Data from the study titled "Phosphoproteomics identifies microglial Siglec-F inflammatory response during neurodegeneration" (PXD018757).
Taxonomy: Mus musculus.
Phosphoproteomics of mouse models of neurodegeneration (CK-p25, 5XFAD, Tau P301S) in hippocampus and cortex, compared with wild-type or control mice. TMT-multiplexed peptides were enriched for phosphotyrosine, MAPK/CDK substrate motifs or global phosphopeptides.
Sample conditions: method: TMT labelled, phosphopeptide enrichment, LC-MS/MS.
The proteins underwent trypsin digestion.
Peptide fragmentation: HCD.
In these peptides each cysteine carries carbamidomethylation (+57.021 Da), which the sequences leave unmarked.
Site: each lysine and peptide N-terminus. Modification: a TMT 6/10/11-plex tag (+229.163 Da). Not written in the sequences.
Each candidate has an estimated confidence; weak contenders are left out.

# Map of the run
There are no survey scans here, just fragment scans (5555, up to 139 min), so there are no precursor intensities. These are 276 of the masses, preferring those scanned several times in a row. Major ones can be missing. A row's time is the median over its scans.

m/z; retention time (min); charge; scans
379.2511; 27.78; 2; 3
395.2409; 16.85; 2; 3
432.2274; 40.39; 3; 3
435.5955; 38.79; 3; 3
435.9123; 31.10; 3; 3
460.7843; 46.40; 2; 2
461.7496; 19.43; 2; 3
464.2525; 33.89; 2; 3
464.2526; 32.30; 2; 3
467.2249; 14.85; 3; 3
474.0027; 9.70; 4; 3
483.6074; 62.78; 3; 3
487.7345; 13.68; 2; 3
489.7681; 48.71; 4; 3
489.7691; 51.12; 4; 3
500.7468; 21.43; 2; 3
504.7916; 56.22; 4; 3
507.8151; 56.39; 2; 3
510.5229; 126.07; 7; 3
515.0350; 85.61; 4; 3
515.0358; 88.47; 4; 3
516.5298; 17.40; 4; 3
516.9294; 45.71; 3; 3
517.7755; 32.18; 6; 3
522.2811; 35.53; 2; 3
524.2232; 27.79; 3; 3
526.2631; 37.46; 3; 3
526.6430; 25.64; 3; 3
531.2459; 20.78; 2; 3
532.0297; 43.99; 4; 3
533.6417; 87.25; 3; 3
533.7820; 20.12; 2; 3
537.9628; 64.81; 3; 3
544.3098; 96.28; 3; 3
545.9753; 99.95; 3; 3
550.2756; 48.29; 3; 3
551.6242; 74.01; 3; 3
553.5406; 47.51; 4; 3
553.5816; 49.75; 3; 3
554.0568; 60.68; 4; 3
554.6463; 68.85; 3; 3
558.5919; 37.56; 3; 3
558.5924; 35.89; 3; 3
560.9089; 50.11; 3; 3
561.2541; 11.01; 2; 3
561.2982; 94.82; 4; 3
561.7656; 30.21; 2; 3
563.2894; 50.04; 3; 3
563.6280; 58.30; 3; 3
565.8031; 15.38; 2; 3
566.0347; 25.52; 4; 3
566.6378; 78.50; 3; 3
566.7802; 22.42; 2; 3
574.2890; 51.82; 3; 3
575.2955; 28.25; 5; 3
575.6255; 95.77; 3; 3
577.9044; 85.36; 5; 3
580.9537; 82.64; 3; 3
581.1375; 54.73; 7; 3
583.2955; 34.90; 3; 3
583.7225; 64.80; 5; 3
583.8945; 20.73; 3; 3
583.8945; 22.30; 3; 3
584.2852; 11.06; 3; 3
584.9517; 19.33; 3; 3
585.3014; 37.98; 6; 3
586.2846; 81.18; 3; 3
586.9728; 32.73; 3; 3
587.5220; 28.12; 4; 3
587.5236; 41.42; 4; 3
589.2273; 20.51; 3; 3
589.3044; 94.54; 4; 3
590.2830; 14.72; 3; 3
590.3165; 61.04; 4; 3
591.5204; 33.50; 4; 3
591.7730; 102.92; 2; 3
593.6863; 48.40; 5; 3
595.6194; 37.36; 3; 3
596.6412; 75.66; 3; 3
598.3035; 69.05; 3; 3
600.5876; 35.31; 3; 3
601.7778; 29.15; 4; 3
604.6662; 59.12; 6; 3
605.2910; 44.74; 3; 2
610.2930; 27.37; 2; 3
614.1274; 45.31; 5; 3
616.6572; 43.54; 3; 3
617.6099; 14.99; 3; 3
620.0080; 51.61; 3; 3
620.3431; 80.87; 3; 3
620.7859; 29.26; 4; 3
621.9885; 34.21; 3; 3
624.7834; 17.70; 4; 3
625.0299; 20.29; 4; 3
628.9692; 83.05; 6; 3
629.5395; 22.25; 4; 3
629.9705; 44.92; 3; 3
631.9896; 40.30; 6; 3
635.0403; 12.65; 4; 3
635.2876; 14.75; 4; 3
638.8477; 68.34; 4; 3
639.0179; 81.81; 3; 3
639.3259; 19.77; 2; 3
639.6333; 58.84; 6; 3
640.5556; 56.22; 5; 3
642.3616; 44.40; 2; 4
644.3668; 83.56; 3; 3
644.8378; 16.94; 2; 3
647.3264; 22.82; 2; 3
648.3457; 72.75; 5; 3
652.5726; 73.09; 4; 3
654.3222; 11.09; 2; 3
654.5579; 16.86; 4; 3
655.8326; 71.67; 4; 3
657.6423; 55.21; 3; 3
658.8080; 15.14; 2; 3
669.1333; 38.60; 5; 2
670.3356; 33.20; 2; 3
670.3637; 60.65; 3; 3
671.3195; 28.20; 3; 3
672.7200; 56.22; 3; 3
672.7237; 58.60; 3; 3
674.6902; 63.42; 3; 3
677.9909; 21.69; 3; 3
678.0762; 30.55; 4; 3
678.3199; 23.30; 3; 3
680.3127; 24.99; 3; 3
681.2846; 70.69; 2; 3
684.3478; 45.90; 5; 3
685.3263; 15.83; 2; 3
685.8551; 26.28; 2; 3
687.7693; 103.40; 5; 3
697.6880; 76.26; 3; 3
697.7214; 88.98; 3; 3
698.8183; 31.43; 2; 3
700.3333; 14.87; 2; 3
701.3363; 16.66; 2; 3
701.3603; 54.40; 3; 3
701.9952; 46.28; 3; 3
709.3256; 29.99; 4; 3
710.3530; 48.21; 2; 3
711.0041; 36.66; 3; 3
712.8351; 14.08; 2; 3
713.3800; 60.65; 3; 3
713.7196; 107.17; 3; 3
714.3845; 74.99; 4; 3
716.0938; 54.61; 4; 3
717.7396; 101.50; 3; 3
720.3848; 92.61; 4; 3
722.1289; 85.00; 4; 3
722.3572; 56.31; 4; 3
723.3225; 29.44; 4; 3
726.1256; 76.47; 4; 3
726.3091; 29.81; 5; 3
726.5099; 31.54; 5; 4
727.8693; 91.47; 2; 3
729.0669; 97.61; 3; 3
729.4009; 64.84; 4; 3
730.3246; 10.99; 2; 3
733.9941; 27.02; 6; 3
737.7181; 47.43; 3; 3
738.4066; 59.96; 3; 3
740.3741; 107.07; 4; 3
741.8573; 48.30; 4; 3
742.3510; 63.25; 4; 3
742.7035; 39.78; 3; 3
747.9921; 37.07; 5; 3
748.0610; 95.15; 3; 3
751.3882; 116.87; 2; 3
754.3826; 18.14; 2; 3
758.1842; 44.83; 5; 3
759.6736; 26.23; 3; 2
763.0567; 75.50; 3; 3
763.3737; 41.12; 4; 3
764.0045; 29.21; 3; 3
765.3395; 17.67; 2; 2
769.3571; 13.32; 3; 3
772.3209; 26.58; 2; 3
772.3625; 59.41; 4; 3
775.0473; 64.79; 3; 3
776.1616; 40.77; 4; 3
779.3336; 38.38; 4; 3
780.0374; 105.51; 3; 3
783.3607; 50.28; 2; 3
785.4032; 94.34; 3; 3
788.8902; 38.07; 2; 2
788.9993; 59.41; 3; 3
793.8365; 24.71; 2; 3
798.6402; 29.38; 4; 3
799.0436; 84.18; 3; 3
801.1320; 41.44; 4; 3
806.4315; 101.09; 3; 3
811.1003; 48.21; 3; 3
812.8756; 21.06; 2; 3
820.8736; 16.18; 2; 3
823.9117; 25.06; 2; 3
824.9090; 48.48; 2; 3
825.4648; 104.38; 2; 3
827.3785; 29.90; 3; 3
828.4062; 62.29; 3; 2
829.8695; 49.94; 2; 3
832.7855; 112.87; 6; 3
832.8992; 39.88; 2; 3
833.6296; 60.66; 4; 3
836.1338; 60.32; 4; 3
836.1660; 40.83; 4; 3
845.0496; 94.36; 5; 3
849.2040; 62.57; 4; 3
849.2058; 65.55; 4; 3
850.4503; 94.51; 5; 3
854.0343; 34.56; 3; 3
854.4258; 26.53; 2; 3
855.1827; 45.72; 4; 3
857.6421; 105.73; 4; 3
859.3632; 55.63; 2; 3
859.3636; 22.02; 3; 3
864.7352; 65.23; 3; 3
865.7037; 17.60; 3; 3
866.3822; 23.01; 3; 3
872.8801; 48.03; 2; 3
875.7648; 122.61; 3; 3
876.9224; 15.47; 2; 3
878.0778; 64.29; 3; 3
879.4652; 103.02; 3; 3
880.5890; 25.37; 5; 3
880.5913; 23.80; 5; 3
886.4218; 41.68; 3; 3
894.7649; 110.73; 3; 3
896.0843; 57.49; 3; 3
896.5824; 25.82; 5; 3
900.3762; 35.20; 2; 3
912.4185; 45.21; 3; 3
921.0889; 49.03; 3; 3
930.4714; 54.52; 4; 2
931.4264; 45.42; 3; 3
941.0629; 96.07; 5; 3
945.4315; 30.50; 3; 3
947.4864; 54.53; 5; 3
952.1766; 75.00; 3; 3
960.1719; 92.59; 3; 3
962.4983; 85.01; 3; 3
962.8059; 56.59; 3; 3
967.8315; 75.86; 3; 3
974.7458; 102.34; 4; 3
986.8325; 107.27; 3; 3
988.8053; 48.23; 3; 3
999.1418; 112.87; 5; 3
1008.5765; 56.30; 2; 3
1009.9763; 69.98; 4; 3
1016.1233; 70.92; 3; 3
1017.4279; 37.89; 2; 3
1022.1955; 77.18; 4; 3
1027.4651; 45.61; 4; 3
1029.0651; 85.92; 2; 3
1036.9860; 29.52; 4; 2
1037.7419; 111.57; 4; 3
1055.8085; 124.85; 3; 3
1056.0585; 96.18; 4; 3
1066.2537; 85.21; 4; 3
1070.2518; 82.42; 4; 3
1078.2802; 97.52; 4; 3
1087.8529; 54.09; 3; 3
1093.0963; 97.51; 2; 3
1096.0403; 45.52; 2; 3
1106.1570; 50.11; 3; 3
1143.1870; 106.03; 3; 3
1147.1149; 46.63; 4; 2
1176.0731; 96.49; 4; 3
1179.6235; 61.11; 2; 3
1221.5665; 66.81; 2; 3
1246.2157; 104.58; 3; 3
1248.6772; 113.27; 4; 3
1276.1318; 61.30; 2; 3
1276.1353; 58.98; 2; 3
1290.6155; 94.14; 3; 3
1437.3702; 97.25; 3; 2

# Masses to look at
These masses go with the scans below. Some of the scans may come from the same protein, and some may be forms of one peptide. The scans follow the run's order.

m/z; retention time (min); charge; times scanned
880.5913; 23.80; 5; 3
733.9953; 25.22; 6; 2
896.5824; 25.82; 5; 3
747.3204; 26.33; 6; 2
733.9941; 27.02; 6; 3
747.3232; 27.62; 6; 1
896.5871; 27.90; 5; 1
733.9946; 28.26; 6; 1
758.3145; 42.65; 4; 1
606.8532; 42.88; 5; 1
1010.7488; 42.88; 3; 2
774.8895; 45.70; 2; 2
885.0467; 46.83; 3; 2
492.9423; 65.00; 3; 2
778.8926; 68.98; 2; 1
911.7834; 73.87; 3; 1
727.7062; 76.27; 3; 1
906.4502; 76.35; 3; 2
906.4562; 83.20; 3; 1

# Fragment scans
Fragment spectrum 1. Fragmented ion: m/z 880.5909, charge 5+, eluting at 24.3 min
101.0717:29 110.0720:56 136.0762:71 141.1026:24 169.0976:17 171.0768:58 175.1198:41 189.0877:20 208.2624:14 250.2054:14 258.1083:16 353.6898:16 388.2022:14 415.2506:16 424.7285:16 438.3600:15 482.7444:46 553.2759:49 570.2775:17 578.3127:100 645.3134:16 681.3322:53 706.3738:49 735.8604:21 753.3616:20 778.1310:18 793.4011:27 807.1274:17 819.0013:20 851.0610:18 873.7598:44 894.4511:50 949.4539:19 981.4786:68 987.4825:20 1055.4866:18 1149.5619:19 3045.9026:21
Best hit: QGYQSTSPALS[Phospho]PTHQNS[Phospho]HYRPS[Phospho]PPHTSPAHQGASYR
Confidence: outside chance, 30%
Lower-ranked matches: QGYQSTSPALS[Phospho]PT[Phospho]HQNSHYRPS[Phospho]PPHTSPAHQGASYR [outside chance, 20%]; QGYQSTSPALSPT[Phospho]HQNS[Phospho]HYRPS[Phospho]PPHTSPAHQGASYR [outside chance, 10%]; QGYQSTSPALS[Phospho]PTHQNS[Phospho]HYRPSPPHTS[Phospho]PAHQGASYR [outside chance, 5%]; another sequence or form [outside chance, 35%]
The doubt is over which residue is modified.
From: Protein TANC2 (Tanc2, A2A690), if the peptide is right
Explained peaks for the leading candidate: 101.0717: imm(Q) | 110.0720: imm(H) | 136.0762: imm(Y) | 141.1026: int PA-CO | 169.0976: int PA | 171.0768: int ST-H2O | 175.1198: y1 | 189.0877: int ST | 415.2506: b2 | 553.2759: y5 | 578.3127: b3 | 681.3322: y6 | 706.3738: b4 | 753.3616: y14 2+ | 793.4011: b5 | 894.4511: b6 | 981.4786: b7 | 1055.4866: y10-H2O | 1149.5619: b9

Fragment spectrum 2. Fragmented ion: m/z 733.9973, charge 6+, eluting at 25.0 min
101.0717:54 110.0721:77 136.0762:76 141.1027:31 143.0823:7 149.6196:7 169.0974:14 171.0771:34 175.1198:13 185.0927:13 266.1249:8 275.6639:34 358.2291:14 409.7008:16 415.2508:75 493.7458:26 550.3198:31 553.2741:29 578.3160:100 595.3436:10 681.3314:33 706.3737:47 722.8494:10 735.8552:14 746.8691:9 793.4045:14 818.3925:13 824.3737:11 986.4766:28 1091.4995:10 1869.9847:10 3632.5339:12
Best hit: QGYQSTS[Phospho]PALS[Phospho]PTHQNSHYRPSPPHTS[Phospho]PAHQGASYR
Confidence: outside chance, 30%
Lower-ranked matches: QGYQST[Phospho]S[Phospho]PALSPTHQNSHYRPSPPHTS[Phospho]PAHQGASYR [outside chance, 10%]; QGYQSTS[Phospho]PALS[Phospho]PTHQNSHYRPS[Phospho]PPHTSPAHQGASYR [outside chance, 10%]; QGYQST[Phospho]SPALS[Phospho]PTHQNSHYRPSPPHTS[Phospho]PAHQGASYR [outside chance, 5%]; another sequence or form [uncertain, 45%]
The doubt is over which residue is modified.
From: Protein TANC2 (Tanc2, A2A690), if the peptide is right
Explained peaks for the leading candidate: 101.0717: imm(Q) | 110.0721: imm(H) | 136.0762: imm(Y) | 141.1027: int PA-CO | 169.0974: int PA | 175.1198: y1 | 185.0927: int PS | 266.1249: int HQ | 358.2291: b1 | 409.7008: y7 2+ | 415.2508: b2 | 493.7458: y9 2+ | 550.3198: a3 | 553.2741: y5 | 578.3160: b3 | 681.3314: y6 | 706.3737: b4 | 793.4045: b5 | 818.3925: y7 | 986.4766: y9

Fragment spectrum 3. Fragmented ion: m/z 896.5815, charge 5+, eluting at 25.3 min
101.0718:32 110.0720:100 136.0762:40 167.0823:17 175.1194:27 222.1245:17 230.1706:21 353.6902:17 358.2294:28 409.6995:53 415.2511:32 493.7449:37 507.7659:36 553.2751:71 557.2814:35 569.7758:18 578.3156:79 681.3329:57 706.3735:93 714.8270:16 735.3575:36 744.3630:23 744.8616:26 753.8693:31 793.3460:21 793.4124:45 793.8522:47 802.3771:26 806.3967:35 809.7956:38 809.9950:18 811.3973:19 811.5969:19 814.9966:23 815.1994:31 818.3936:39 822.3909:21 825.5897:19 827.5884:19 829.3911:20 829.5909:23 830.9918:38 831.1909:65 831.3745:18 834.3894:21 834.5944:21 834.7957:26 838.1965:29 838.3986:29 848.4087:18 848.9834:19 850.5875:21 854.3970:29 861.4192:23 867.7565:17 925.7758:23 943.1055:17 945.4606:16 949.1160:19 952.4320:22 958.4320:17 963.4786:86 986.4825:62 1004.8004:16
Best hit: QGYQST[Phospho]SPALS[Phospho]PT[Phospho]HQNSHYRPSPPHTS[Phospho]PAHQGASYR
Confidence: outside chance, 35%
Lower-ranked matches: QGYQST[Phospho]SPALS[Phospho]PTHQNSHYRPS[Phospho]PPHT[Phospho]SPAHQGASYR [outside chance, 20%]; QGYQST[Phospho]SPALS[Phospho]PTHQNSHYRPSPPHT[Phospho]S[Phospho]PAHQGASYR [outside chance, 5%]; QGYQSTS[Phospho]PALS[Phospho]PT[Phospho]HQNSHYRPSPPHT[Phospho]SPAHQGASYR [outside chance, 5%]; another sequence or form [outside chance, 35%]
The doubt is over which residue is modified.
From: Protein TANC2 (Tanc2, A2A690), if the peptide is right
Explained peaks for the leading candidate: 101.0718: imm(Q) | 110.0720: imm(H) | 136.0762: imm(Y) | 175.1194: y1 | 230.1706: cleaved tag | 358.2294: b1 | 409.6995: y7 2+ | 415.2511: b2 | 493.7449: y9 2+ | 553.2751: y5 | 578.3156: b3 | 681.3329: y6 | 706.3735: b4 | 744.3630: y14-H3PO4 2+ | 744.8616: y14-H3PO4 2+ isotope | 793.3460: y14 2+ | 793.4124: b5 | 818.3936: y7 | 963.4786: b7-H3PO4 | 986.4825: y9

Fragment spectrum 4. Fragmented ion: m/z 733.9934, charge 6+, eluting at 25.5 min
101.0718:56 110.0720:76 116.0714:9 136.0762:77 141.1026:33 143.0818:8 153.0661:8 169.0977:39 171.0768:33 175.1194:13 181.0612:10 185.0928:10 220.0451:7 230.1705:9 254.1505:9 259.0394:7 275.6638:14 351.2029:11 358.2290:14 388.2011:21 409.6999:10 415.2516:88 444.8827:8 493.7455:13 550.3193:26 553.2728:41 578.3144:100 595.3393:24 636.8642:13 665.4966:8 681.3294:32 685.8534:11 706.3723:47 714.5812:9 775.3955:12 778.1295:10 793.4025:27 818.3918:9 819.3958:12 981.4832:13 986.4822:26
Best hit: QGYQSTSPALS[Phospho]PTHQNS[Phospho]HYRPSPPHTS[Phospho]PAHQGASYR
Confidence: outside chance, 30%
Lower-ranked matches: QGYQSTSPALS[Phospho]PT[Phospho]HQNSHYRPSPPHTS[Phospho]PAHQGASYR [outside chance, 15%]; QGYQSTSPALS[Phospho]PTHQNS[Phospho]HYRPS[Phospho]PPHTSPAHQGASYR [outside chance, 10%]; QGYQSTSPALSPT[Phospho]HQNS[Phospho]HYRPSPPHTS[Phospho]PAHQGASYR [outside chance, 5%]; another sequence or form [uncertain, 40%]
The doubt is over which residue is modified.
From: Protein TANC2 (Tanc2, A2A690), if the peptide is right
Explained peaks for the leading candidate: 101.0718: imm(Q) | 110.0720: imm(H) | 136.0762: imm(Y) | 141.1026: int PA-CO | 169.0977: int PA | 175.1194: y1 | 185.0928: int SP | 230.1705: cleaved tag | 358.2290: b1 | 409.6999: y7 2+ | 415.2516: b2 | 493.7455: y9 2+ | 550.3193: a3 | 553.2728: y5 | 578.3144: b3 | 681.3294: y6 | 706.3723: b4 | 775.3955: b5-H2O | 793.4025: b5 | 818.3918: y7 | 981.4832: b7 | 986.4822: y9

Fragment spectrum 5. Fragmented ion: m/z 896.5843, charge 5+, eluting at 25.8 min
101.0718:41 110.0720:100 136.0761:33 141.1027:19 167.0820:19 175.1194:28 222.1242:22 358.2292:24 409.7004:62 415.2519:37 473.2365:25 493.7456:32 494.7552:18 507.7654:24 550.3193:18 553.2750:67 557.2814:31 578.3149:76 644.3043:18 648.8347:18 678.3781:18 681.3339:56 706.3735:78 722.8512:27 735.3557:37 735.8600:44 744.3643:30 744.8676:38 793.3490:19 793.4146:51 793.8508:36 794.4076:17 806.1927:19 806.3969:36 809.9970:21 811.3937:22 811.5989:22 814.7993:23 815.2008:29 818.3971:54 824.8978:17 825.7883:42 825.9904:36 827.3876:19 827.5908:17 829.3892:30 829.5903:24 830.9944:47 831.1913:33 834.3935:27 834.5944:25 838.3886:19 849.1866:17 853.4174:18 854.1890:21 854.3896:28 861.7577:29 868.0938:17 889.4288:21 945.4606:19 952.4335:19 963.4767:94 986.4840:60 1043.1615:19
Best hit: QGYQSTS[Phospho]PALS[Phospho]PT[Phospho]HQNSHYRPSPPHTS[Phospho]PAHQGASYR
Confidence: outside chance, 30%
Lower-ranked matches: QGYQSTS[Phospho]PALS[Phospho]PTHQNSHYRPS[Phospho]PPHT[Phospho]SPAHQGASYR [outside chance, 30%]; QGYQSTS[Phospho]PALSPT[Phospho]HQNSHYRPS[Phospho]PPHT[Phospho]SPAHQGASYR [outside chance, 5%]; QGYQSTS[Phospho]PALS[Phospho]PTHQNSHYRPSPPHT[Phospho]S[Phospho]PAHQGASYR [outside chance, 5%]; another sequence or form [outside chance, 30%]
The doubt is over which residue is modified.
From: Protein TANC2 (Tanc2, A2A690), if the peptide is right
Explained peaks for the leading candidate: 101.0718: imm(Q) | 110.0720: imm(H) | 136.0761: imm(Y) | 175.1194: y1 | 358.2292: b1 | 409.7004: y7 2+ | 415.2519: b2 | 493.7456: y9 2+ | 550.3193: a3 | 553.2750: y5 | 578.3149: b3 | 678.3781: a4 | 681.3339: y6 | 706.3735: b4 | 744.3643: y14-H3PO4 2+ | 744.8676: y14-H3PO4 2+ isotope | 793.3490: y14 2+ | 793.4146: b5 | 793.8508: y14 2+ isotope | 818.3971: y7 | 889.4288: y8 | 963.4767: b7-H3PO4 | 986.4840: y9

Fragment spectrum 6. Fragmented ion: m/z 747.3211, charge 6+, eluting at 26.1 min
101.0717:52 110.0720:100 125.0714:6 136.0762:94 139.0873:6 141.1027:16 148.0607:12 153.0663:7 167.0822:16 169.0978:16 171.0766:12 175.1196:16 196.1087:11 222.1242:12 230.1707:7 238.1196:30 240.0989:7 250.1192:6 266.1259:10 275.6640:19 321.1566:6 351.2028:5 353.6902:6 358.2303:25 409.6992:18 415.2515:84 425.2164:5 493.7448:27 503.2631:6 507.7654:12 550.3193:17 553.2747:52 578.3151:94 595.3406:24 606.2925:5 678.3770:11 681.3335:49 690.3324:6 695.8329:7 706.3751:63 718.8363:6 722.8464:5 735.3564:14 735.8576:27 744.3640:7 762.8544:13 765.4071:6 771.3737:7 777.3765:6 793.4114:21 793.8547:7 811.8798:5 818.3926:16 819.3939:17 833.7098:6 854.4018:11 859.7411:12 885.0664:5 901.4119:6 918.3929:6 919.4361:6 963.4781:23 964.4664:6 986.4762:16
Best hit: QGYQSTS[Phospho]PALS[Phospho]PT[Phospho]HQNSHYRPSPPHTS[Phospho]PAHQGASYR
Confidence: uncertain, 50%
Lower-ranked matches: QGYQST[Phospho]SPALS[Phospho]PT[Phospho]HQNSHYRPSPPHTS[Phospho]PAHQGASYR [outside chance, 15%]; QGYQST[Phospho]S[Phospho]PALS[Phospho]PTHQNSHYRPSPPHTS[Phospho]PAHQGASYR [outside chance, 5%]; another sequence or form [outside chance, 30%]
The doubt is over which residue is modified.
From: Protein TANC2 (Tanc2, A2A690), if the peptide is right
Explained peaks for the leading candidate: 101.0717: imm(Q) | 110.0720: imm(H) | 136.0762: imm(Y) | 141.1027: int PA-CO | 169.0978: int PA | 175.1196: y1 | 230.1707: cleaved tag | 266.1259: int HQ | 321.1566: y2-NH3 | 358.2303: b1 | 409.6992: y7 2+ | 415.2515: b2 | 425.2164: y3 | 493.7448: y9 2+ | 550.3193: a3 | 553.2747: y5 | 578.3151: b3 | 678.3770: a4 | 681.3335: y6 | 695.8329: y13-H3PO4 2+ | 706.3751: b4 | 744.3640: y14-H3PO4 2+ | 765.4071: a5 | 793.4114: b5 | 818.3926: y7 | 963.4781: b7-H3PO4 | 986.4762: y9

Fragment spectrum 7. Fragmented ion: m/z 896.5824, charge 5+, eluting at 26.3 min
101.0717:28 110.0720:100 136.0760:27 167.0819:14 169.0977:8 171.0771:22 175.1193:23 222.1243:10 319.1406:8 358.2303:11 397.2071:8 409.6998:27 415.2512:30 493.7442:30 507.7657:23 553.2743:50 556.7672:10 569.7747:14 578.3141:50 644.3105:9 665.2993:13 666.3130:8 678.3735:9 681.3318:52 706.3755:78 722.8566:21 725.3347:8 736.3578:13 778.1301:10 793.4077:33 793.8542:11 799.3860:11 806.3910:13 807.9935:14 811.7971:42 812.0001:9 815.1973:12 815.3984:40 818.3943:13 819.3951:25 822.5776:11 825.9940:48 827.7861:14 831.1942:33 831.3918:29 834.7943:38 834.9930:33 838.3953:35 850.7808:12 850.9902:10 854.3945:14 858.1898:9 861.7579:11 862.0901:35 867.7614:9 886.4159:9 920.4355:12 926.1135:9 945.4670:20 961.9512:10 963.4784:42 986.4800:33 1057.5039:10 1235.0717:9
Best hit: QGYQSTS[Phospho]PALS[Phospho]PT[Phospho]HQNSHYRPSPPHTS[Phospho]PAHQGASYR
Confidence: outside chance, 35%
Lower-ranked matches: QGYQST[Phospho]SPALS[Phospho]PT[Phospho]HQNSHYRPSPPHTS[Phospho]PAHQGASYR [outside chance, 10%]; QGYQSTS[Phospho]PALS[Phospho]PT[Phospho]HQNSHYRPS[Phospho]PPHTSPAHQGASYR [outside chance, 10%]; QGYQSTS[Phospho]PALS[Phospho]PT[Phospho]HQNS[Phospho]HYRPSPPHTSPAHQGASYR [outside chance, 5%]; another sequence or form [uncertain, 40%]
The doubt is over which residue is modified.
From: Protein TANC2 (Tanc2, A2A690), if the peptide is right
Explained peaks for the leading candidate: 101.0717: imm(Q) | 110.0720: imm(H) | 136.0760: imm(Y) | 169.0977: int PA | 175.1193: y1 | 358.2303: b1 | 409.6998: y7 2+ | 415.2512: b2 | 493.7442: y9 2+ | 553.2743: y5 | 578.3141: b3 | 681.3318: y6 | 706.3755: b4 | 793.4077: b5 | 818.3943: y7 | 963.4784: b7-H3PO4 | 986.4800: y9

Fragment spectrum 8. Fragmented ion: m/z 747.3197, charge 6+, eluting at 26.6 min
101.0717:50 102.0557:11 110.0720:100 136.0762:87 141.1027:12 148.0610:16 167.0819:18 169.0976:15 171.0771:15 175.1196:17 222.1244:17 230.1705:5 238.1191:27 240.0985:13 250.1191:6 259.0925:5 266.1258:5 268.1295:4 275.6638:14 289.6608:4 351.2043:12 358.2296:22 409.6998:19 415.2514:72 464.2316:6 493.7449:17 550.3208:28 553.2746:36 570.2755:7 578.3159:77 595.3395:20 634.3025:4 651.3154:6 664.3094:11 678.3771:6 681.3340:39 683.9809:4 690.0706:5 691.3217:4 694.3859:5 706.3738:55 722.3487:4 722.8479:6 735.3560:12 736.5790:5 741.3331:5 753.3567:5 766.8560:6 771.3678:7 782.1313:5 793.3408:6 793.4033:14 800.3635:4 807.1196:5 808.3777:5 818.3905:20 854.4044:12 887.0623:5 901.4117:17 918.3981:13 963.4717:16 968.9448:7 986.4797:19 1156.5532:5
Best hit: QGYQSTS[Phospho]PALS[Phospho]PTHQNSHYRPS[Phospho]PPHT[Phospho]SPAHQGASYR
Confidence: outside chance, 20%
Lower-ranked matches: QGYQST[Phospho]S[Phospho]PALS[Phospho]PTHQNSHYRPSPPHTS[Phospho]PAHQGASYR [outside chance, 10%]; QGYQSTS[Phospho]PALS[Phospho]PTHQNSHYRPSPPHT[Phospho]S[Phospho]PAHQGASYR [outside chance, 10%]; QGYQSTS[Phospho]PALS[Phospho]PTHQNS[Phospho]HYRPSPPHT[Phospho]SPAHQGASYR [outside chance, 10%]; another sequence or form [uncertain, 50%]
The doubt is over which residue is modified.
From: Protein TANC2 (Tanc2, A2A690), if the peptide is right
Explained peaks for the leading candidate: 101.0717: imm(Q) | 110.0720: imm(H) | 136.0762: imm(Y) | 141.1027: int PA-CO | 169.0976: int PA | 175.1196: y1 | 230.1705: cleaved tag | 266.1258: int HQ | 358.2296: b1 | 409.6998: y7 2+ | 415.2514: b2 | 493.7449: y9 2+ | 550.3208: a3 | 553.2746: y5 | 578.3159: b3 | 664.3094: y6-NH3 | 678.3771: a4 | 681.3340: y6 | 706.3738: b4 | 793.4033: b5 | 818.3905: y7 | 963.4717: b7-H3PO4 | 986.4797: y9 | 1156.5532: y11-H3PO4

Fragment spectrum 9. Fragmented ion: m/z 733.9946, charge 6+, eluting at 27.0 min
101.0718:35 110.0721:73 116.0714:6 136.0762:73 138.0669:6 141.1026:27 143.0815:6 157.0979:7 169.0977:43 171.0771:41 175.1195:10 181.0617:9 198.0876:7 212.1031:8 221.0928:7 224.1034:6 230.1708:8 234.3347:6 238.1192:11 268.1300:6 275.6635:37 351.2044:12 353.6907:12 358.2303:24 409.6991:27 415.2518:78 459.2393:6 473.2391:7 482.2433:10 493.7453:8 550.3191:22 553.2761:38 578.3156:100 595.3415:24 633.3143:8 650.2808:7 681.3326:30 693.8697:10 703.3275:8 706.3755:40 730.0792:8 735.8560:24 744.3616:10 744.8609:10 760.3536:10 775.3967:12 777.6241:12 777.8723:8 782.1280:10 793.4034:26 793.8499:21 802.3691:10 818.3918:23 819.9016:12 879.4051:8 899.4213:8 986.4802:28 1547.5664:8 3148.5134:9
Best hit: QGYQSTS[Phospho]PALS[Phospho]PTHQNSHYRPSPPHTS[Phospho]PAHQGASYR
Confidence: uncertain, 45%
Lower-ranked matches: QGYQST[Phospho]SPALS[Phospho]PTHQNSHYRPSPPHTS[Phospho]PAHQGASYR [outside chance, 10%]; QGYQST[Phospho]S[Phospho]PALSPTHQNSHYRPSPPHTS[Phospho]PAHQGASYR [outside chance, 5%]; QGYQSTS[Phospho]PALS[Phospho]PTHQNSHYRPSPPHT[Phospho]SPAHQGASYR [outside chance, 5%]; another sequence or form [outside chance, 35%]
The doubt is over which residue is modified.
From: Protein TANC2 (Tanc2, A2A690), if the peptide is right
Explained peaks for the leading candidate: 101.0718: imm(Q) | 110.0721: imm(H) | 136.0762: imm(Y) | 141.1026: int PA-CO | 169.0977: int PA | 175.1195: y1 | 221.0928: int GY | 230.1708: cleaved tag | 358.2303: b1 | 409.6991: y7 2+ | 415.2518: b2 | 493.7453: y9 2+ | 550.3191: a3 | 553.2761: y5 | 578.3156: b3 | 681.3326: y6 | 706.3755: b4 | 744.3616: y14-H3PO4 2+ | 744.8609: y14-H3PO4 2+ isotope | 775.3967: b5-H2O | 793.4034: b5 | 818.3918: y7 | 986.4802: y9

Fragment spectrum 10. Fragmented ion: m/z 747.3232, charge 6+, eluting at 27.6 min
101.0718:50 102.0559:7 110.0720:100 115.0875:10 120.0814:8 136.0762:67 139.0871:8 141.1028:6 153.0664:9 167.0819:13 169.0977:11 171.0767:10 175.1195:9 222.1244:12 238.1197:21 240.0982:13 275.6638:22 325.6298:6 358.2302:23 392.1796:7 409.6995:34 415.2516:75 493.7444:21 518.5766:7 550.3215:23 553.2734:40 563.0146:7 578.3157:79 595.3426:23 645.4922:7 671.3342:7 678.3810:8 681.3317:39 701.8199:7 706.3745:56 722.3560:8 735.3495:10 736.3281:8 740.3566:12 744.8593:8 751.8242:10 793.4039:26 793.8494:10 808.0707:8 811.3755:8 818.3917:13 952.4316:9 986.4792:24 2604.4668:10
Best hit: QGYQST[Phospho]S[Phospho]PALS[Phospho]PTHQNSHYRPSPPHTS[Phospho]PAHQGASYR
Confidence: outside chance, 25%
Lower-ranked matches: QGYQSTS[Phospho]PALS[Phospho]PT[Phospho]HQNSHYRPSPPHTS[Phospho]PAHQGASYR [outside chance, 15%]; QGYQST[Phospho]S[Phospho]PALSPT[Phospho]HQNSHYRPSPPHTS[Phospho]PAHQGASYR [outside chance, 5%]; QGYQST[Phospho]S[Phospho]PALS[Phospho]PTHQNSHYRPS[Phospho]PPHTSPAHQGASYR [outside chance, 5%]; another sequence or form [uncertain, 50%]
The doubt is over which residue is modified.
From: Protein TANC2 (Tanc2, A2A690), if the peptide is right
Explained peaks for the leading candidate: 101.0718: imm(Q) | 110.0720: imm(H) | 136.0762: imm(Y) | 141.1028: int PA-CO | 169.0977: int PA | 175.1195: y1 | 358.2302: b1 | 409.6995: y7 2+ | 415.2516: b2 | 493.7444: y9 2+ | 550.3215: a3 | 553.2734: y5 | 578.3157: b3 | 678.3810: a4 | 681.3317: y6 | 706.3745: b4 | 793.4039: b5 | 818.3917: y7 | 986.4792: y9

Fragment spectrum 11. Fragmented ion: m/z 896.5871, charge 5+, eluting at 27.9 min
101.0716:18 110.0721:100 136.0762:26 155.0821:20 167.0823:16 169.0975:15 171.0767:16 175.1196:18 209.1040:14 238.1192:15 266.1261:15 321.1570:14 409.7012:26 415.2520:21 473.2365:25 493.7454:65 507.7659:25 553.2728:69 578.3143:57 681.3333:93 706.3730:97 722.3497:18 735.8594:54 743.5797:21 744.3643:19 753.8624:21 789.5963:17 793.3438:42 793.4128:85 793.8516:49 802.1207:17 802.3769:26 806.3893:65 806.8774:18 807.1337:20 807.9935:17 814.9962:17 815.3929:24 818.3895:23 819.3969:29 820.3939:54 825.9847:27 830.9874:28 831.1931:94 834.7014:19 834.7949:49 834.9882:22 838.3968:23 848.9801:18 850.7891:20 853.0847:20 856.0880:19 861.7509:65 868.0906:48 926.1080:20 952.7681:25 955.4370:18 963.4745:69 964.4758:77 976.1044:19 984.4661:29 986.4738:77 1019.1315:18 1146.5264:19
Best hit: QGYQSTS[Phospho]PALS[Phospho]PTHQNSHYRPS[Phospho]PPHT[Phospho]SPAHQGASYR
Confidence: outside chance, 35%
Lower-ranked matches: QGYQSTS[Phospho]PALS[Phospho]PTHQNSHYRPSPPHT[Phospho]S[Phospho]PAHQGASYR [outside chance, 20%]; QGYQST[Phospho]SPALS[Phospho]PTHQNSHYRPS[Phospho]PPHT[Phospho]SPAHQGASYR [outside chance, 10%]; another sequence or form [outside chance, 35%]
The doubt is over which residue is modified.
From: Protein TANC2 (Tanc2, A2A690), if the peptide is right
Explained peaks for the leading candidate: 101.0716: imm(Q) | 110.0721: imm(H) | 136.0762: imm(Y) | 169.0975: int PA | 175.1196: y1 | 209.1040: int AH | 266.1261: int HQ | 321.1570: y2-NH3 | 409.7012: y7 2+ | 415.2520: b2 | 493.7454: y9 2+ | 553.2728: y5 | 578.3143: b3 | 681.3333: y6 | 706.3730: b4 | 744.3643: y14-H3PO4 2+ | 793.3438: y14 2+ | 793.4128: b5 | 793.8516: y14 2+ isotope | 818.3895: y7 | 963.4745: b7-H3PO4 | 964.4758: b7-H3PO4 isotope | 986.4738: y9

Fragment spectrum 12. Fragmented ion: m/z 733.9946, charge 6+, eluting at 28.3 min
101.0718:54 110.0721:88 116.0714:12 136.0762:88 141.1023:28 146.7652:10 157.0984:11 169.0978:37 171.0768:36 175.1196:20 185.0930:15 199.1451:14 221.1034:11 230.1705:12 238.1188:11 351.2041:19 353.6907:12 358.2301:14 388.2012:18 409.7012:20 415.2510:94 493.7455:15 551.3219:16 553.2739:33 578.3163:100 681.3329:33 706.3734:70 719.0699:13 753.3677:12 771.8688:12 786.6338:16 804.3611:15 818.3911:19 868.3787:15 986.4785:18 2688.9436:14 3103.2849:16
Best hit: QGYQS[Phospho]TS[Phospho]PALSPTHQNSHYRPS[Phospho]PPHTSPAHQGASYR
Confidence: outside chance, 25%
Lower-ranked matches: QGYQS[Phospho]TS[Phospho]PALS[Phospho]PTHQNSHYRPSPPHTSPAHQGASYR [outside chance, 15%]; QGYQS[Phospho]T[Phospho]SPALSPTHQNSHYRPS[Phospho]PPHTSPAHQGASYR [outside chance, 5%]; QGYQST[Phospho]S[Phospho]PALSPTHQNSHYRPS[Phospho]PPHTSPAHQGASYR [outside chance, 5%]; another sequence or form [uncertain, 50%]
The doubt is over which residue is modified.
From: Protein TANC2 (Tanc2, A2A690), if the peptide is right
Explained peaks for the leading candidate: 101.0718: imm(Q) | 110.0721: imm(H) | 136.0762: imm(Y) | 141.1023: int PA-CO | 157.0984: int SP-CO | 169.0978: int PA | 175.1196: y1 | 185.0930: int SP | 230.1705: cleaved tag | 358.2301: b1 | 409.7012: y7 2+ | 415.2510: b2 | 493.7455: y9 2+ | 553.2739: y5 | 578.3163: b3 | 681.3329: y6 | 706.3734: b4 | 753.3677: y14 2+ | 818.3911: y7 | 986.4785: y9

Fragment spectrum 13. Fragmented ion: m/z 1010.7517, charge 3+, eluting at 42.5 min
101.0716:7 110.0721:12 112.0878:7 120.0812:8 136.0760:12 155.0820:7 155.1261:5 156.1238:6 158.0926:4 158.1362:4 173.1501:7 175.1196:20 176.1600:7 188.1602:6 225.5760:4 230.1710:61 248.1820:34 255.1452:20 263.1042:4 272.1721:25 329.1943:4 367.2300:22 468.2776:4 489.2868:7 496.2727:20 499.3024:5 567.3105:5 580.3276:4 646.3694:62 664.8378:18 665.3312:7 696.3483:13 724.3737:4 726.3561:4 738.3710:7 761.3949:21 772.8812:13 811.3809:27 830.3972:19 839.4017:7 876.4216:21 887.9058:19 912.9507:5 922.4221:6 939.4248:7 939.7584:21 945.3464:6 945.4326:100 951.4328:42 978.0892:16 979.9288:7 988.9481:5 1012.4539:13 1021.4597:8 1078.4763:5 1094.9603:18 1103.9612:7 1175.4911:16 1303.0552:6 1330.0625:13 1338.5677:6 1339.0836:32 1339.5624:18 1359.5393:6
Best hit: HEAEDCKFS[Phospho]DDS[Phospho]DDDFVQPR
Confidence: secure, 99%
From: Transcription intermediary factor 1-alpha (Trim24, Q64127)
Explained peaks: 101.0716: imm(Q) | 110.0721: imm(H) | 112.0878: imm(R-NH3) | 120.0812: imm(F) | 158.0926: y1-NH3 | 175.1196: y1 | 230.1710: cleaved tag | 255.1452: y2-NH3 | 263.1042: int DF | 272.1721: y2 | 367.2300: b1 | 468.2776: a2 | 496.2727: b2 | 499.3024: y4 | 567.3105: b3 | 646.3694: y5 | 664.8378: b7 2+ | 696.3483: b4 | 738.3710: b8 2+ | 761.3949: y6 | 772.8812: b9-H3PO4 2+ | 811.3809: b5 | 830.3972: b10-H3PO4 2+ | 876.4216: y7 | 887.9058: b11-H3PO4 2+ | 978.0892: precursor-H3PO4 3+ | 1175.4911: y10-H3PO4

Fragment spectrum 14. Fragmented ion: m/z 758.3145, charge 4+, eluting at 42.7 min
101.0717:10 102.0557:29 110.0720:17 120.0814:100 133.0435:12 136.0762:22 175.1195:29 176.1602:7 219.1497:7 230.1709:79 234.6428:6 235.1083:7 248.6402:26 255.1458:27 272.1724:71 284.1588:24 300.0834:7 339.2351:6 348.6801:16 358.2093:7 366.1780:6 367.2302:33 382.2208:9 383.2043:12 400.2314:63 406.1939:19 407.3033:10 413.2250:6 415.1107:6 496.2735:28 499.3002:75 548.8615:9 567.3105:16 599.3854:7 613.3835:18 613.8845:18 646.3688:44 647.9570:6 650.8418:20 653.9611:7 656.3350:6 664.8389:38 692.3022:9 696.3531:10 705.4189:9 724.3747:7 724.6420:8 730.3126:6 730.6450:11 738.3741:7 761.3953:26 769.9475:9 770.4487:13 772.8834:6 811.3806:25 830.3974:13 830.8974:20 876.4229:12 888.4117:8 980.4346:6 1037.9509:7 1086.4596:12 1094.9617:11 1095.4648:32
Same neutral mass as scan 13, in a different charge state and at about the same time. The peaks in common include that scan's b7 2+, b8 2+, y1, y2, y4, y5, y6 and y7.
Best hit: HEAEDCKFS[Phospho]DDS[Phospho]DDDFVQPR
Confidence: secure, 99%
From: Transcription intermediary factor 1-alpha (Trim24, Q64127)
Explained peaks: 101.0717: imm(Q) | 102.0557: imm(E) | 110.0720: imm(H) | 120.0814: imm(F) | 133.0435: imm(C(cam)) | 175.1195: y1 | 230.1709: cleaved tag | 248.6402: b2 2+ | 255.1458: y2-NH3 | 272.1724: y2 | 284.1588: b3 2+ | 339.2351: a1 | 348.6801: b4 2+ | 367.2302: b1 | 382.2208: y3-H2O | 383.2043: y3-NH3 | 400.2314: y3 | 406.1939: b5 2+ | 496.2735: b2 | 499.3002: y4 | 567.3105: b3 | 646.3688: y5 | 664.8389: b7 2+ | 696.3531: b4 | 738.3741: b8 2+ | 761.3953: y6 | 772.8834: b9-H3PO4 2+ | 811.3806: b5 | 830.3974: b10-H3PO4 2+ | 830.8974: b10-H3PO4 2+ isotope | 876.4229: y7

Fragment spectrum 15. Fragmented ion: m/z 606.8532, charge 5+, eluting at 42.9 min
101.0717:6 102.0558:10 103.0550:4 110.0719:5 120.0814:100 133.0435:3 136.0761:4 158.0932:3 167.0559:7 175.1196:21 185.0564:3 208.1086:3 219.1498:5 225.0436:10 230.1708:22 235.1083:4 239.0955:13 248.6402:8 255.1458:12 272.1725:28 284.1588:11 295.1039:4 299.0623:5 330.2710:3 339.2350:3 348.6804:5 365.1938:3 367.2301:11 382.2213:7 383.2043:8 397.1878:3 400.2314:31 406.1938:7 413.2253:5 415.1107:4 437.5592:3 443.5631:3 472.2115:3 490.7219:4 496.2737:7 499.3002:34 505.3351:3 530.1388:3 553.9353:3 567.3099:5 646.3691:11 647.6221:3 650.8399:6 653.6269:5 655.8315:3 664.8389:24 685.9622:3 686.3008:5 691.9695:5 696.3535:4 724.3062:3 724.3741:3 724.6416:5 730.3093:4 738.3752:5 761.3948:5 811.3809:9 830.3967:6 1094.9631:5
The same neutral mass as scan 14, in a different charge state and at about the same time. Recurring here: scan 14's b7 2+, b8 2+, y1, y2, y3, y4, y5 and y6.
Best hit: HEAEDCKFS[Phospho]DDS[Phospho]DDDFVQPR
Confidence: secure, 99%
From: Transcription intermediary factor 1-alpha (Trim24, Q64127)
Explained peaks: 101.0717: imm(Q) | 102.0558: imm(E) | 110.0719: imm(H) | 120.0814: imm(F) | 133.0435: imm(C(cam)) | 158.0932: y1-NH3 | 175.1196: y1 | 230.1708: cleaved tag | 248.6402: b2 2+ | 255.1458: y2-NH3 | 272.1725: y2 | 284.1588: b3 2+ | 339.2350: a1 | 348.6804: b4 2+ | 367.2301: b1 | 382.2213: y3-H2O | 383.2043: y3-NH3 | 397.1878: b5-H2O 2+ | 400.2314: y3 | 406.1938: b5 2+ | 443.5631: b7 3+ | 496.2737: b2 | 499.3002: y4 | 505.3351: int KF | 567.3099: b3 | 646.3691: y5 | 655.8315: b7-H2O 2+ | 664.8389: b7 2+ | 696.3535: b4 | 738.3752: b8 2+ | 761.3948: y6 | 811.3809: b5 | 830.3967: b10-H3PO4 2+

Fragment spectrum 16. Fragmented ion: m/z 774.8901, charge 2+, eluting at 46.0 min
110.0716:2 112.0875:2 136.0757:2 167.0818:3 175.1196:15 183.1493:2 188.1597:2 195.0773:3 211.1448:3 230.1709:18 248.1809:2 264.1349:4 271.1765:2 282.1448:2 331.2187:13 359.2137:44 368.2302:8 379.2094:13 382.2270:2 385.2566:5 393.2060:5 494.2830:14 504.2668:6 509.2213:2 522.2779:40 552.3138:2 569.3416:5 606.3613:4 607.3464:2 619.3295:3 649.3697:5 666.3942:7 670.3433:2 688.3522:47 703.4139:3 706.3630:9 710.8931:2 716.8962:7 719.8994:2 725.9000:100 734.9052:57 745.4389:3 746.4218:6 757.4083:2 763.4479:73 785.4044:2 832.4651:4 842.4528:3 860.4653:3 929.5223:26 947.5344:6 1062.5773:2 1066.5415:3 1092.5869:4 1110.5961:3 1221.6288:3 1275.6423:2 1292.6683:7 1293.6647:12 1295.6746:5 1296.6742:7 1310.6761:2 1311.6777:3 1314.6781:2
Best hit: EYPS[Phospho]PPPSPLR
Confidence: secure, 99%
From: Protein TANC2 (Tanc2, A2A690)
Explained peaks: 112.0875: imm(R-NH3) | 136.0757: imm(Y) | 175.1196: y1 | 183.1493: int PL-CO | 211.1448: int PL | 230.1709: cleaved tag | 264.1349: int PPS-H2O | 271.1765: y2-NH3 | 282.1448: int PPS | 331.2187: a1 | 359.2137: b1 | 368.2302: y3-NH3 | 382.2270: y7 2+ | 385.2566: y3 | 494.2830: a2 | 504.2668: b2-H2O | 522.2779: b2 | 552.3138: y5-NH3 | 569.3416: y5 | 619.3295: b3 | 649.3697: y6-NH3 | 666.3942: y6 | 688.3522: b4-H3PO4 | 725.9000: precursor-H3PO4 2+ | 745.4389: y7-H2O | 746.4218: y7-NH3 | 763.4479: y7 | 785.4044: b5-H3PO4 | 832.4651: y8-H3PO4 | 929.5223: y9-H3PO4 | 1066.5415: b8-H3PO4 | 1092.5869: y10-H3PO4

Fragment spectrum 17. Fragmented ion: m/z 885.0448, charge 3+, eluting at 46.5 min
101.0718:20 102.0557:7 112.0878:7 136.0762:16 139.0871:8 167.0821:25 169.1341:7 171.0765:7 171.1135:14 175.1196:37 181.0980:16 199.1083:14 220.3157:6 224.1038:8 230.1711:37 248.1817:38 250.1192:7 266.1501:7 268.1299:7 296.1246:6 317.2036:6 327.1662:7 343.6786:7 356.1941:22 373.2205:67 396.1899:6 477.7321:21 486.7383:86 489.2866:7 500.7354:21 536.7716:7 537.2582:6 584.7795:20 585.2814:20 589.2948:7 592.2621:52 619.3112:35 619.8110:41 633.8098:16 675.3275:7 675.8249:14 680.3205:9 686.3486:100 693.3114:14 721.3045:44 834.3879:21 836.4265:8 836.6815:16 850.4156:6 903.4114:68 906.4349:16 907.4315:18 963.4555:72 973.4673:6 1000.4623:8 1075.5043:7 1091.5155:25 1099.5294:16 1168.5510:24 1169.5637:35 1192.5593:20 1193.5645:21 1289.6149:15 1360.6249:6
Best hit: SCDELS[Phospho]PVS[Phospho]PTQGGYPSEPTR
Confidence: secure, 99%
From: Protein TANC2 (Tanc2, A2A690)
Explained peaks: 101.0718: imm(Q) | 102.0557: imm(E) | 112.0878: imm(R-NH3) | 136.0762: imm(Y) | 171.1135: int PT-CO | 175.1196: y1 | 181.0980: int PT-H2O | 199.1083: int PT | 230.1711: cleaved tag | 317.2036: b1 | 327.1662: int PTQ | 343.6786: y6 2+ | 356.1941: y3-NH3 | 373.2205: y3 | 537.2582: y10-H2O 2+ | 589.2948: y5 | 592.2621: b3 | 686.3486: y6 | 693.3114: a4 | 721.3045: b4 | 834.3879: b5 | 903.4114: b6-H3PO4 | 906.4349: y8 | 907.4315: y8 isotope | 963.4555: y9 | 1000.4623: b7-H3PO4 | 1091.5155: y10 | 1099.5294: b8-H3PO4 | 1192.5593: y11 | 1193.5645: y11 isotope | 1289.6149: y12

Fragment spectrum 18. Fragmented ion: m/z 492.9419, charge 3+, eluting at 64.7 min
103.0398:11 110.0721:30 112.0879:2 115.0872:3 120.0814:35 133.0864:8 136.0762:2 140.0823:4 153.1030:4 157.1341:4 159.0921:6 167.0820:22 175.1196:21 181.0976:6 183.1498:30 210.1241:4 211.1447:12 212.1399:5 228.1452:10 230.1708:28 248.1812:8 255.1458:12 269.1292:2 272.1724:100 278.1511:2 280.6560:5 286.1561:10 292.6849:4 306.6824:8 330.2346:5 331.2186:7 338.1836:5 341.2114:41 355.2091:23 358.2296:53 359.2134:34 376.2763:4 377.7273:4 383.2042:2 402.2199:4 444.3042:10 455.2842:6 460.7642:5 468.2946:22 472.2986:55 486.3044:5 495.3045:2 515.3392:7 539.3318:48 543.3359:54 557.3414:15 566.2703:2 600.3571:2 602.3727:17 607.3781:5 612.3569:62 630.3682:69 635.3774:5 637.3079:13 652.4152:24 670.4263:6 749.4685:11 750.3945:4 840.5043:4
Best hit: ELASPLALT[Phospho]PR
Confidence: secure, 99%
From: Nuclear pore membrane glycoprotein 210 (Nup210, Q9QY81)
Explained peaks: 112.0879: imm(R-NH3) | 175.1196: y1 | 183.1498: int PL-CO | 211.1447: int PL | 230.1708: cleaved tag | 255.1458: y2-NH3 | 272.1724: y2 | 331.2186: a1 | 355.2091: y3-H3PO4 | 359.2134: b1 | 444.3042: a2 | 468.2946: y4-H3PO4 | 472.2986: b2 | 515.3392: a3 | 539.3318: y5-H3PO4 | 543.3359: b3 | 566.2703: y4 | 602.3727: a4 | 612.3569: b4-H2O | 630.3682: b4 | 637.3079: y5 | 652.4152: y6-H3PO4 | 749.4685: y7-H3PO4 | 750.3945: y6 | 840.5043: b6

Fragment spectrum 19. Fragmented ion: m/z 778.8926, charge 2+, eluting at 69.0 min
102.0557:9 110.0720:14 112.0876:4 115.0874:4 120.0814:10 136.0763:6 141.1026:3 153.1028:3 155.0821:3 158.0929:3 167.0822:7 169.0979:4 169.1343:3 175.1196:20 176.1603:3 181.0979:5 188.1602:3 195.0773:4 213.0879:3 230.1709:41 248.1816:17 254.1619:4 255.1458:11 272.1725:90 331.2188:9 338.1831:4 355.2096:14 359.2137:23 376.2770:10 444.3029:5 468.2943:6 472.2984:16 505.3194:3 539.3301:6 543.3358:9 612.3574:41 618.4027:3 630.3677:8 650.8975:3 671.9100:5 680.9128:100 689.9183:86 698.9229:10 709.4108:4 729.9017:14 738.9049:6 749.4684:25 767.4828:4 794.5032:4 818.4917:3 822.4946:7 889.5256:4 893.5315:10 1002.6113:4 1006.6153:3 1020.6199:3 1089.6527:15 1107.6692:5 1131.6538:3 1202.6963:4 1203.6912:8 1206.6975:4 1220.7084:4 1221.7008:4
Relative to scan 18, this peptide measures about 79.97 Da heavier. Recurring here: scan 18's b1, b2, b3, y1 and y2.
Best hit: ELAS[Phospho]PLALT[Phospho]PR
Confidence: secure, 99%
From: Nuclear pore membrane glycoprotein 210 (Nup210, Q9QY81)
Explained peaks: 102.0557: imm(E) | 112.0876: imm(R-NH3) | 158.0929: y1-NH3 | 175.1196: y1 | 230.1709: cleaved tag | 254.1619: y2-H2O | 255.1458: y2-NH3 | 272.1725: y2 | 331.2188: a1 | 355.2096: y3-H3PO4 | 359.2137: b1 | 444.3029: a2 | 468.2943: y4-H3PO4 | 472.2984: b2 | 539.3301: y5-H3PO4 | 543.3358: b3 | 612.3574: b4-H3PO4 | 709.4108: b5-H3PO4 | 729.9017: precursor-H3PO4 2+ | 749.4684: y7-H3PO4 | 822.4946: b6-H3PO4 | 893.5315: b7-H3PO4 | 1006.6153: b8-H3PO4

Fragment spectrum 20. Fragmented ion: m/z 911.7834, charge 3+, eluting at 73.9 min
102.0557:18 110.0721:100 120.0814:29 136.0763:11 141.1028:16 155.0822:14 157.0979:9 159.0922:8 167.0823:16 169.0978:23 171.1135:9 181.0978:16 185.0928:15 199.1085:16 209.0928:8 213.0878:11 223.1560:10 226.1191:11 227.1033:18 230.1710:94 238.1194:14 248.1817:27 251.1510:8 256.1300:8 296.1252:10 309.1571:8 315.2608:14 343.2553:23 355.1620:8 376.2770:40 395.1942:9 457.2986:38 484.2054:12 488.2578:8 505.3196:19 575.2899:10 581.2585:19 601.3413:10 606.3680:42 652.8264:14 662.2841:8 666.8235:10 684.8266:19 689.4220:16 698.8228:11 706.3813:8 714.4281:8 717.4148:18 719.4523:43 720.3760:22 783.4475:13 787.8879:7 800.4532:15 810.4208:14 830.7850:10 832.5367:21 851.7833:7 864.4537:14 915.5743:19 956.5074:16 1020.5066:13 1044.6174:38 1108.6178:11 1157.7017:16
Best hit: INPYM[Oxidation]SS[Phospho]PCHIEM[Oxidation]ILTEK
Confidence: favoured, 70%
Lower-ranked matches: INPYM[Oxidation]S[Phospho]SPCHIEM[Oxidation]ILTEK [outside chance, 25%]
The doubt is over which residue is modified.
From: Large ribosomal subunit protein uL22 (Rpl17, Q9CPR4)
Explained peaks for the leading candidate: 102.0557: imm(E) | 110.0721: imm(H) | 136.0763: imm(Y) | 230.1710: cleaved tag | 315.2608: a1 | 343.2553: b1 | 376.2770: y1 | 457.2986: b2 | 505.3196: y2 | 606.3680: y3 | 689.4220: a4 | 717.4148: b4 | 719.4523: y4 | 800.4532: b5-CH4SO | 832.5367: y5 | 864.4537: b5 | 915.5743: y6-CH4SO | 1020.5066: b7-H3PO4 | 1044.6174: y7-CH4SO | 1108.6178: y7 | 1157.7017: y8-CH4SO

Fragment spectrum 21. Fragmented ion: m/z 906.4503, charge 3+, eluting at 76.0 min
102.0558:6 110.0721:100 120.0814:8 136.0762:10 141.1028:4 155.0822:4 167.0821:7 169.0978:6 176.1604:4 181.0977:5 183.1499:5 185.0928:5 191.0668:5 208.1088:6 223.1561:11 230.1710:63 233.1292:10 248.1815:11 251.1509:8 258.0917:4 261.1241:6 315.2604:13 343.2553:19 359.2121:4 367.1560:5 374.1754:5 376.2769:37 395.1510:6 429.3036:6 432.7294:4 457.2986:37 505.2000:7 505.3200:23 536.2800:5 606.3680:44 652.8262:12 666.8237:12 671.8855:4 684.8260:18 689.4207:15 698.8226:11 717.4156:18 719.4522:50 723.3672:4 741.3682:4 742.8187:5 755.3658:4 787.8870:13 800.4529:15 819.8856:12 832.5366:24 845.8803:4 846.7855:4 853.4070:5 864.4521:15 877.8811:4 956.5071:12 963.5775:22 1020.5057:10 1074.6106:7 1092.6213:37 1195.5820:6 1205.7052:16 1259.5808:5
Best hit: INPYM[Oxidation]SS[Phospho]PCHIEMILTEK
Confidence: favoured, 75%
Lower-ranked matches: INPYM[Oxidation]S[Phospho]SPCHIEMILTEK [outside chance, 20%]
The doubt is over which residue is modified.
From: Large ribosomal subunit protein uL22 (Rpl17, Q9CPR4)
Explained peaks for the leading candidate: 102.0558: imm(E) | 110.0721: imm(H) | 136.0762: imm(Y) | 223.1561: int HI-CO | 230.1710: cleaved tag | 233.1292: int PY-CO | 251.1509: int HI | 258.0917: int PC | 261.1241: int PY | 315.2604: a1 | 343.2553: b1 | 374.1754: int IEM | 376.2769: y1 | 395.1510: int PCH | 429.3036: a2 | 457.2986: b2 | 505.3200: y2 | 606.3680: y3 | 671.8855: y9 2+ | 689.4207: a4 | 717.4156: b4 | 719.4522: y4 | 800.4529: b5-CH4SO | 832.5366: y5 | 864.4521: b5 | 877.8811: b12 2+ | 963.5775: y6 | 1020.5057: b7-H3PO4 | 1074.6106: y7-H2O | 1092.6213: y7 | 1205.7052: y8

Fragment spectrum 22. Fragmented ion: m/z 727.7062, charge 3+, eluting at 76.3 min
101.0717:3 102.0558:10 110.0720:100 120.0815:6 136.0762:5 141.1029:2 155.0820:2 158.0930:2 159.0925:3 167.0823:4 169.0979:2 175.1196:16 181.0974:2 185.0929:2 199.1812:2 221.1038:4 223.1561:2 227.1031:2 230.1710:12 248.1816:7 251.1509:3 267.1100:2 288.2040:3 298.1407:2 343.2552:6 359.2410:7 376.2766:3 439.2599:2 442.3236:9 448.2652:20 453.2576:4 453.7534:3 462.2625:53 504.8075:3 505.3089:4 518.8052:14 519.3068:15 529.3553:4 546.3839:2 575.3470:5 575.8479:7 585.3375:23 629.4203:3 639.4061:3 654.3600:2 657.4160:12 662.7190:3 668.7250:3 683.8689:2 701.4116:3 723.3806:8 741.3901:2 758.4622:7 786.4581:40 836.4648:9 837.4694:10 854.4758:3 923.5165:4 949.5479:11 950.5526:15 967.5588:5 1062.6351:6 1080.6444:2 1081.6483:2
Best hit: LVSQEHLLLS[Phospho]S[Phospho]PEALR
Confidence: secure, 99%
From: Protein shisa-7 (Shisa7, Q8C3Q5)
Explained peaks: 101.0717: imm(Q) | 102.0558: imm(E) | 110.0720: imm(H) | 158.0930: y1-NH3 | 175.1196: y1 | 223.1561: int HL-CO | 227.1031: int PE | 230.1710: cleaved tag | 251.1509: int HL | 267.1100: int EH | 288.2040: y2 | 298.1407: int PEA | 343.2552: b1 | 359.2410: y3 | 442.3236: b2 | 453.2576: b6-H2O 2+ | 453.7534: b6-NH3 2+ | 462.2625: b6 2+ | 518.8052: b7 2+ | 519.3068: b7 2+ isotope | 529.3553: b3 | 575.3470: b8 2+ | 575.8479: b8 2+ isotope | 585.3375: y5 | 629.4203: a4 | 639.4061: b4-H2O | 654.3600: y6-H3PO4 | 657.4160: b4 | 758.4622: a5 | 786.4581: b5 | 923.5165: b6

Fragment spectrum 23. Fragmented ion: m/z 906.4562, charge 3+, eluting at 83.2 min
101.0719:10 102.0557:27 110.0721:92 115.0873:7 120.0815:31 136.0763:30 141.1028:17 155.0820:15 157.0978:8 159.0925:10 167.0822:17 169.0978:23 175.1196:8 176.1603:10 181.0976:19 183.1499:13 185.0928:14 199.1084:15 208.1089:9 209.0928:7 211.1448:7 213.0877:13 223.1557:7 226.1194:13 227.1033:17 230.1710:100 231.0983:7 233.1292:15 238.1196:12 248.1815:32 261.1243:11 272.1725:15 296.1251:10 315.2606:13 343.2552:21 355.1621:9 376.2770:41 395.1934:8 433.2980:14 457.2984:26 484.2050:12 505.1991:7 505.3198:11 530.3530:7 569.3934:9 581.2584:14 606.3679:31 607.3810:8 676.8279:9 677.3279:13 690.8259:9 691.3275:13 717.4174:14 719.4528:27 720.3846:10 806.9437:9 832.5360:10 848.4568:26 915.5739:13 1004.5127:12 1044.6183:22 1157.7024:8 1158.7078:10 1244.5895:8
Best hit: INPYMSS[Phospho]PCHIEM[Oxidation]ILTEK
Confidence: favoured, 80%
Lower-ranked matches: INPYMS[Phospho]SPCHIEM[Oxidation]ILTEK [outside chance, 20%]
The doubt is over which residue is modified.
From: Large ribosomal subunit protein uL22 (Rpl17, Q9CPR4)
Explained peaks for the leading candidate: 102.0557: imm(E) | 110.0721: imm(H) | 136.0763: imm(Y) | 230.1710: cleaved tag | 315.2606: a1 | 343.2552: b1 | 376.2770: y1 | 457.2984: b2 | 505.3198: y2 | 606.3679: y3 | 717.4174: b4 | 719.4528: y4 | 832.5360: y5 | 848.4568: b5 | 915.5739: y6-CH4SO | 1004.5127: b7-H3PO4 | 1044.6183: y7-CH4SO | 1157.7024: y8-CH4SO | 1158.7078: y8-CH4SO isotope

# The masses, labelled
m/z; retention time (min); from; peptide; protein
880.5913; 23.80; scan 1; QGYQSTSPALS[Phospho]PTHQNS[Phospho]HYRPS[Phospho]PPHTSPAHQGASYR (only a guess); Tanc2, if the peptide is right
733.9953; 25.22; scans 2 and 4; QGYQSTS[Phospho]PALS[Phospho]PTHQNSHYRPSPPHTS[Phospho]PAHQGASYR (only a guess); Tanc2, if the peptide is right
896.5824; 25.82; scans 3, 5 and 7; QGYQSTS[Phospho]PALS[Phospho]PT[Phospho]HQNSHYRPSPPHTS[Phospho]PAHQGASYR (only a guess); Tanc2, if the peptide is right
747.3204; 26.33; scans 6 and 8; QGYQSTS[Phospho]PALS[Phospho]PT[Phospho]HQNSHYRPSPPHTS[Phospho]PAHQGASYR (uncertain); Tanc2, if the peptide is right
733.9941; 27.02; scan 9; QGYQSTS[Phospho]PALS[Phospho]PTHQNSHYRPSPPHTS[Phospho]PAHQGASYR (only a guess); Tanc2, if the peptide is right
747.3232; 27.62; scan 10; QGYQST[Phospho]S[Phospho]PALS[Phospho]PTHQNSHYRPSPPHTS[Phospho]PAHQGASYR (only a guess); Tanc2, if the peptide is right
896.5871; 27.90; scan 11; QGYQSTS[Phospho]PALS[Phospho]PTHQNSHYRPS[Phospho]PPHT[Phospho]SPAHQGASYR (only a guess); Tanc2, if the peptide is right
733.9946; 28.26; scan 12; QGYQS[Phospho]TS[Phospho]PALSPTHQNSHYRPS[Phospho]PPHTSPAHQGASYR (only a guess); Tanc2, if the peptide is right
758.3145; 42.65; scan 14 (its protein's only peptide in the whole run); HEAEDCKFS[Phospho]DDS[Phospho]DDDFVQPR; Trim24 (rests on one peptide)
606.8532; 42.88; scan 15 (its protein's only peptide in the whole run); HEAEDCKFS[Phospho]DDS[Phospho]DDDFVQPR; Trim24 (rests on one peptide)
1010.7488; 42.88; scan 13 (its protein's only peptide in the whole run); HEAEDCKFS[Phospho]DDS[Phospho]DDDFVQPR; Trim24 (rests on one peptide)
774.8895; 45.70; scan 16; EYPS[Phospho]PPPSPLR; Tanc2
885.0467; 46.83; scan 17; SCDELS[Phospho]PVS[Phospho]PTQGGYPSEPTR; Tanc2
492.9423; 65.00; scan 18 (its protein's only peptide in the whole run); ELASPLALT[Phospho]PR; Nup210 (rests on one peptide)
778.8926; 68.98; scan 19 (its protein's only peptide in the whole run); ELAS[Phospho]PLALT[Phospho]PR; Nup210 (rests on one peptide)
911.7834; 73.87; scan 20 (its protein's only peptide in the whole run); INPYM[Oxidation]SS[Phospho]PCHIEM[Oxidation]ILTEK (site uncertain); Rpl17 (rests on one peptide)
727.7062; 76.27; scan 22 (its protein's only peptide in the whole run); LVSQEHLLLS[Phospho]S[Phospho]PEALR; Shisa7 (rests on one peptide)
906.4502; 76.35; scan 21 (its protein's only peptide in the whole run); INPYM[Oxidation]SS[Phospho]PCHIEMILTEK (site uncertain); Rpl17 (rests on one peptide)
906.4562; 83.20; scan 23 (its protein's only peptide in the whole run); INPYMSS[Phospho]PCHIEM[Oxidation]ILTEK (site uncertain); Rpl17 (rests on one peptide)

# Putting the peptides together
- Scans 16 and 17: 2 peptides of Protein TANC2 (Tanc2, A2A690). These scans cover residues 1531-1541 and 1823-1843 of its 1994 residues. Scans 1, 2, 3, 4, 5, 6, 7, 8, 9, 10, 11 and 12 may belong here too.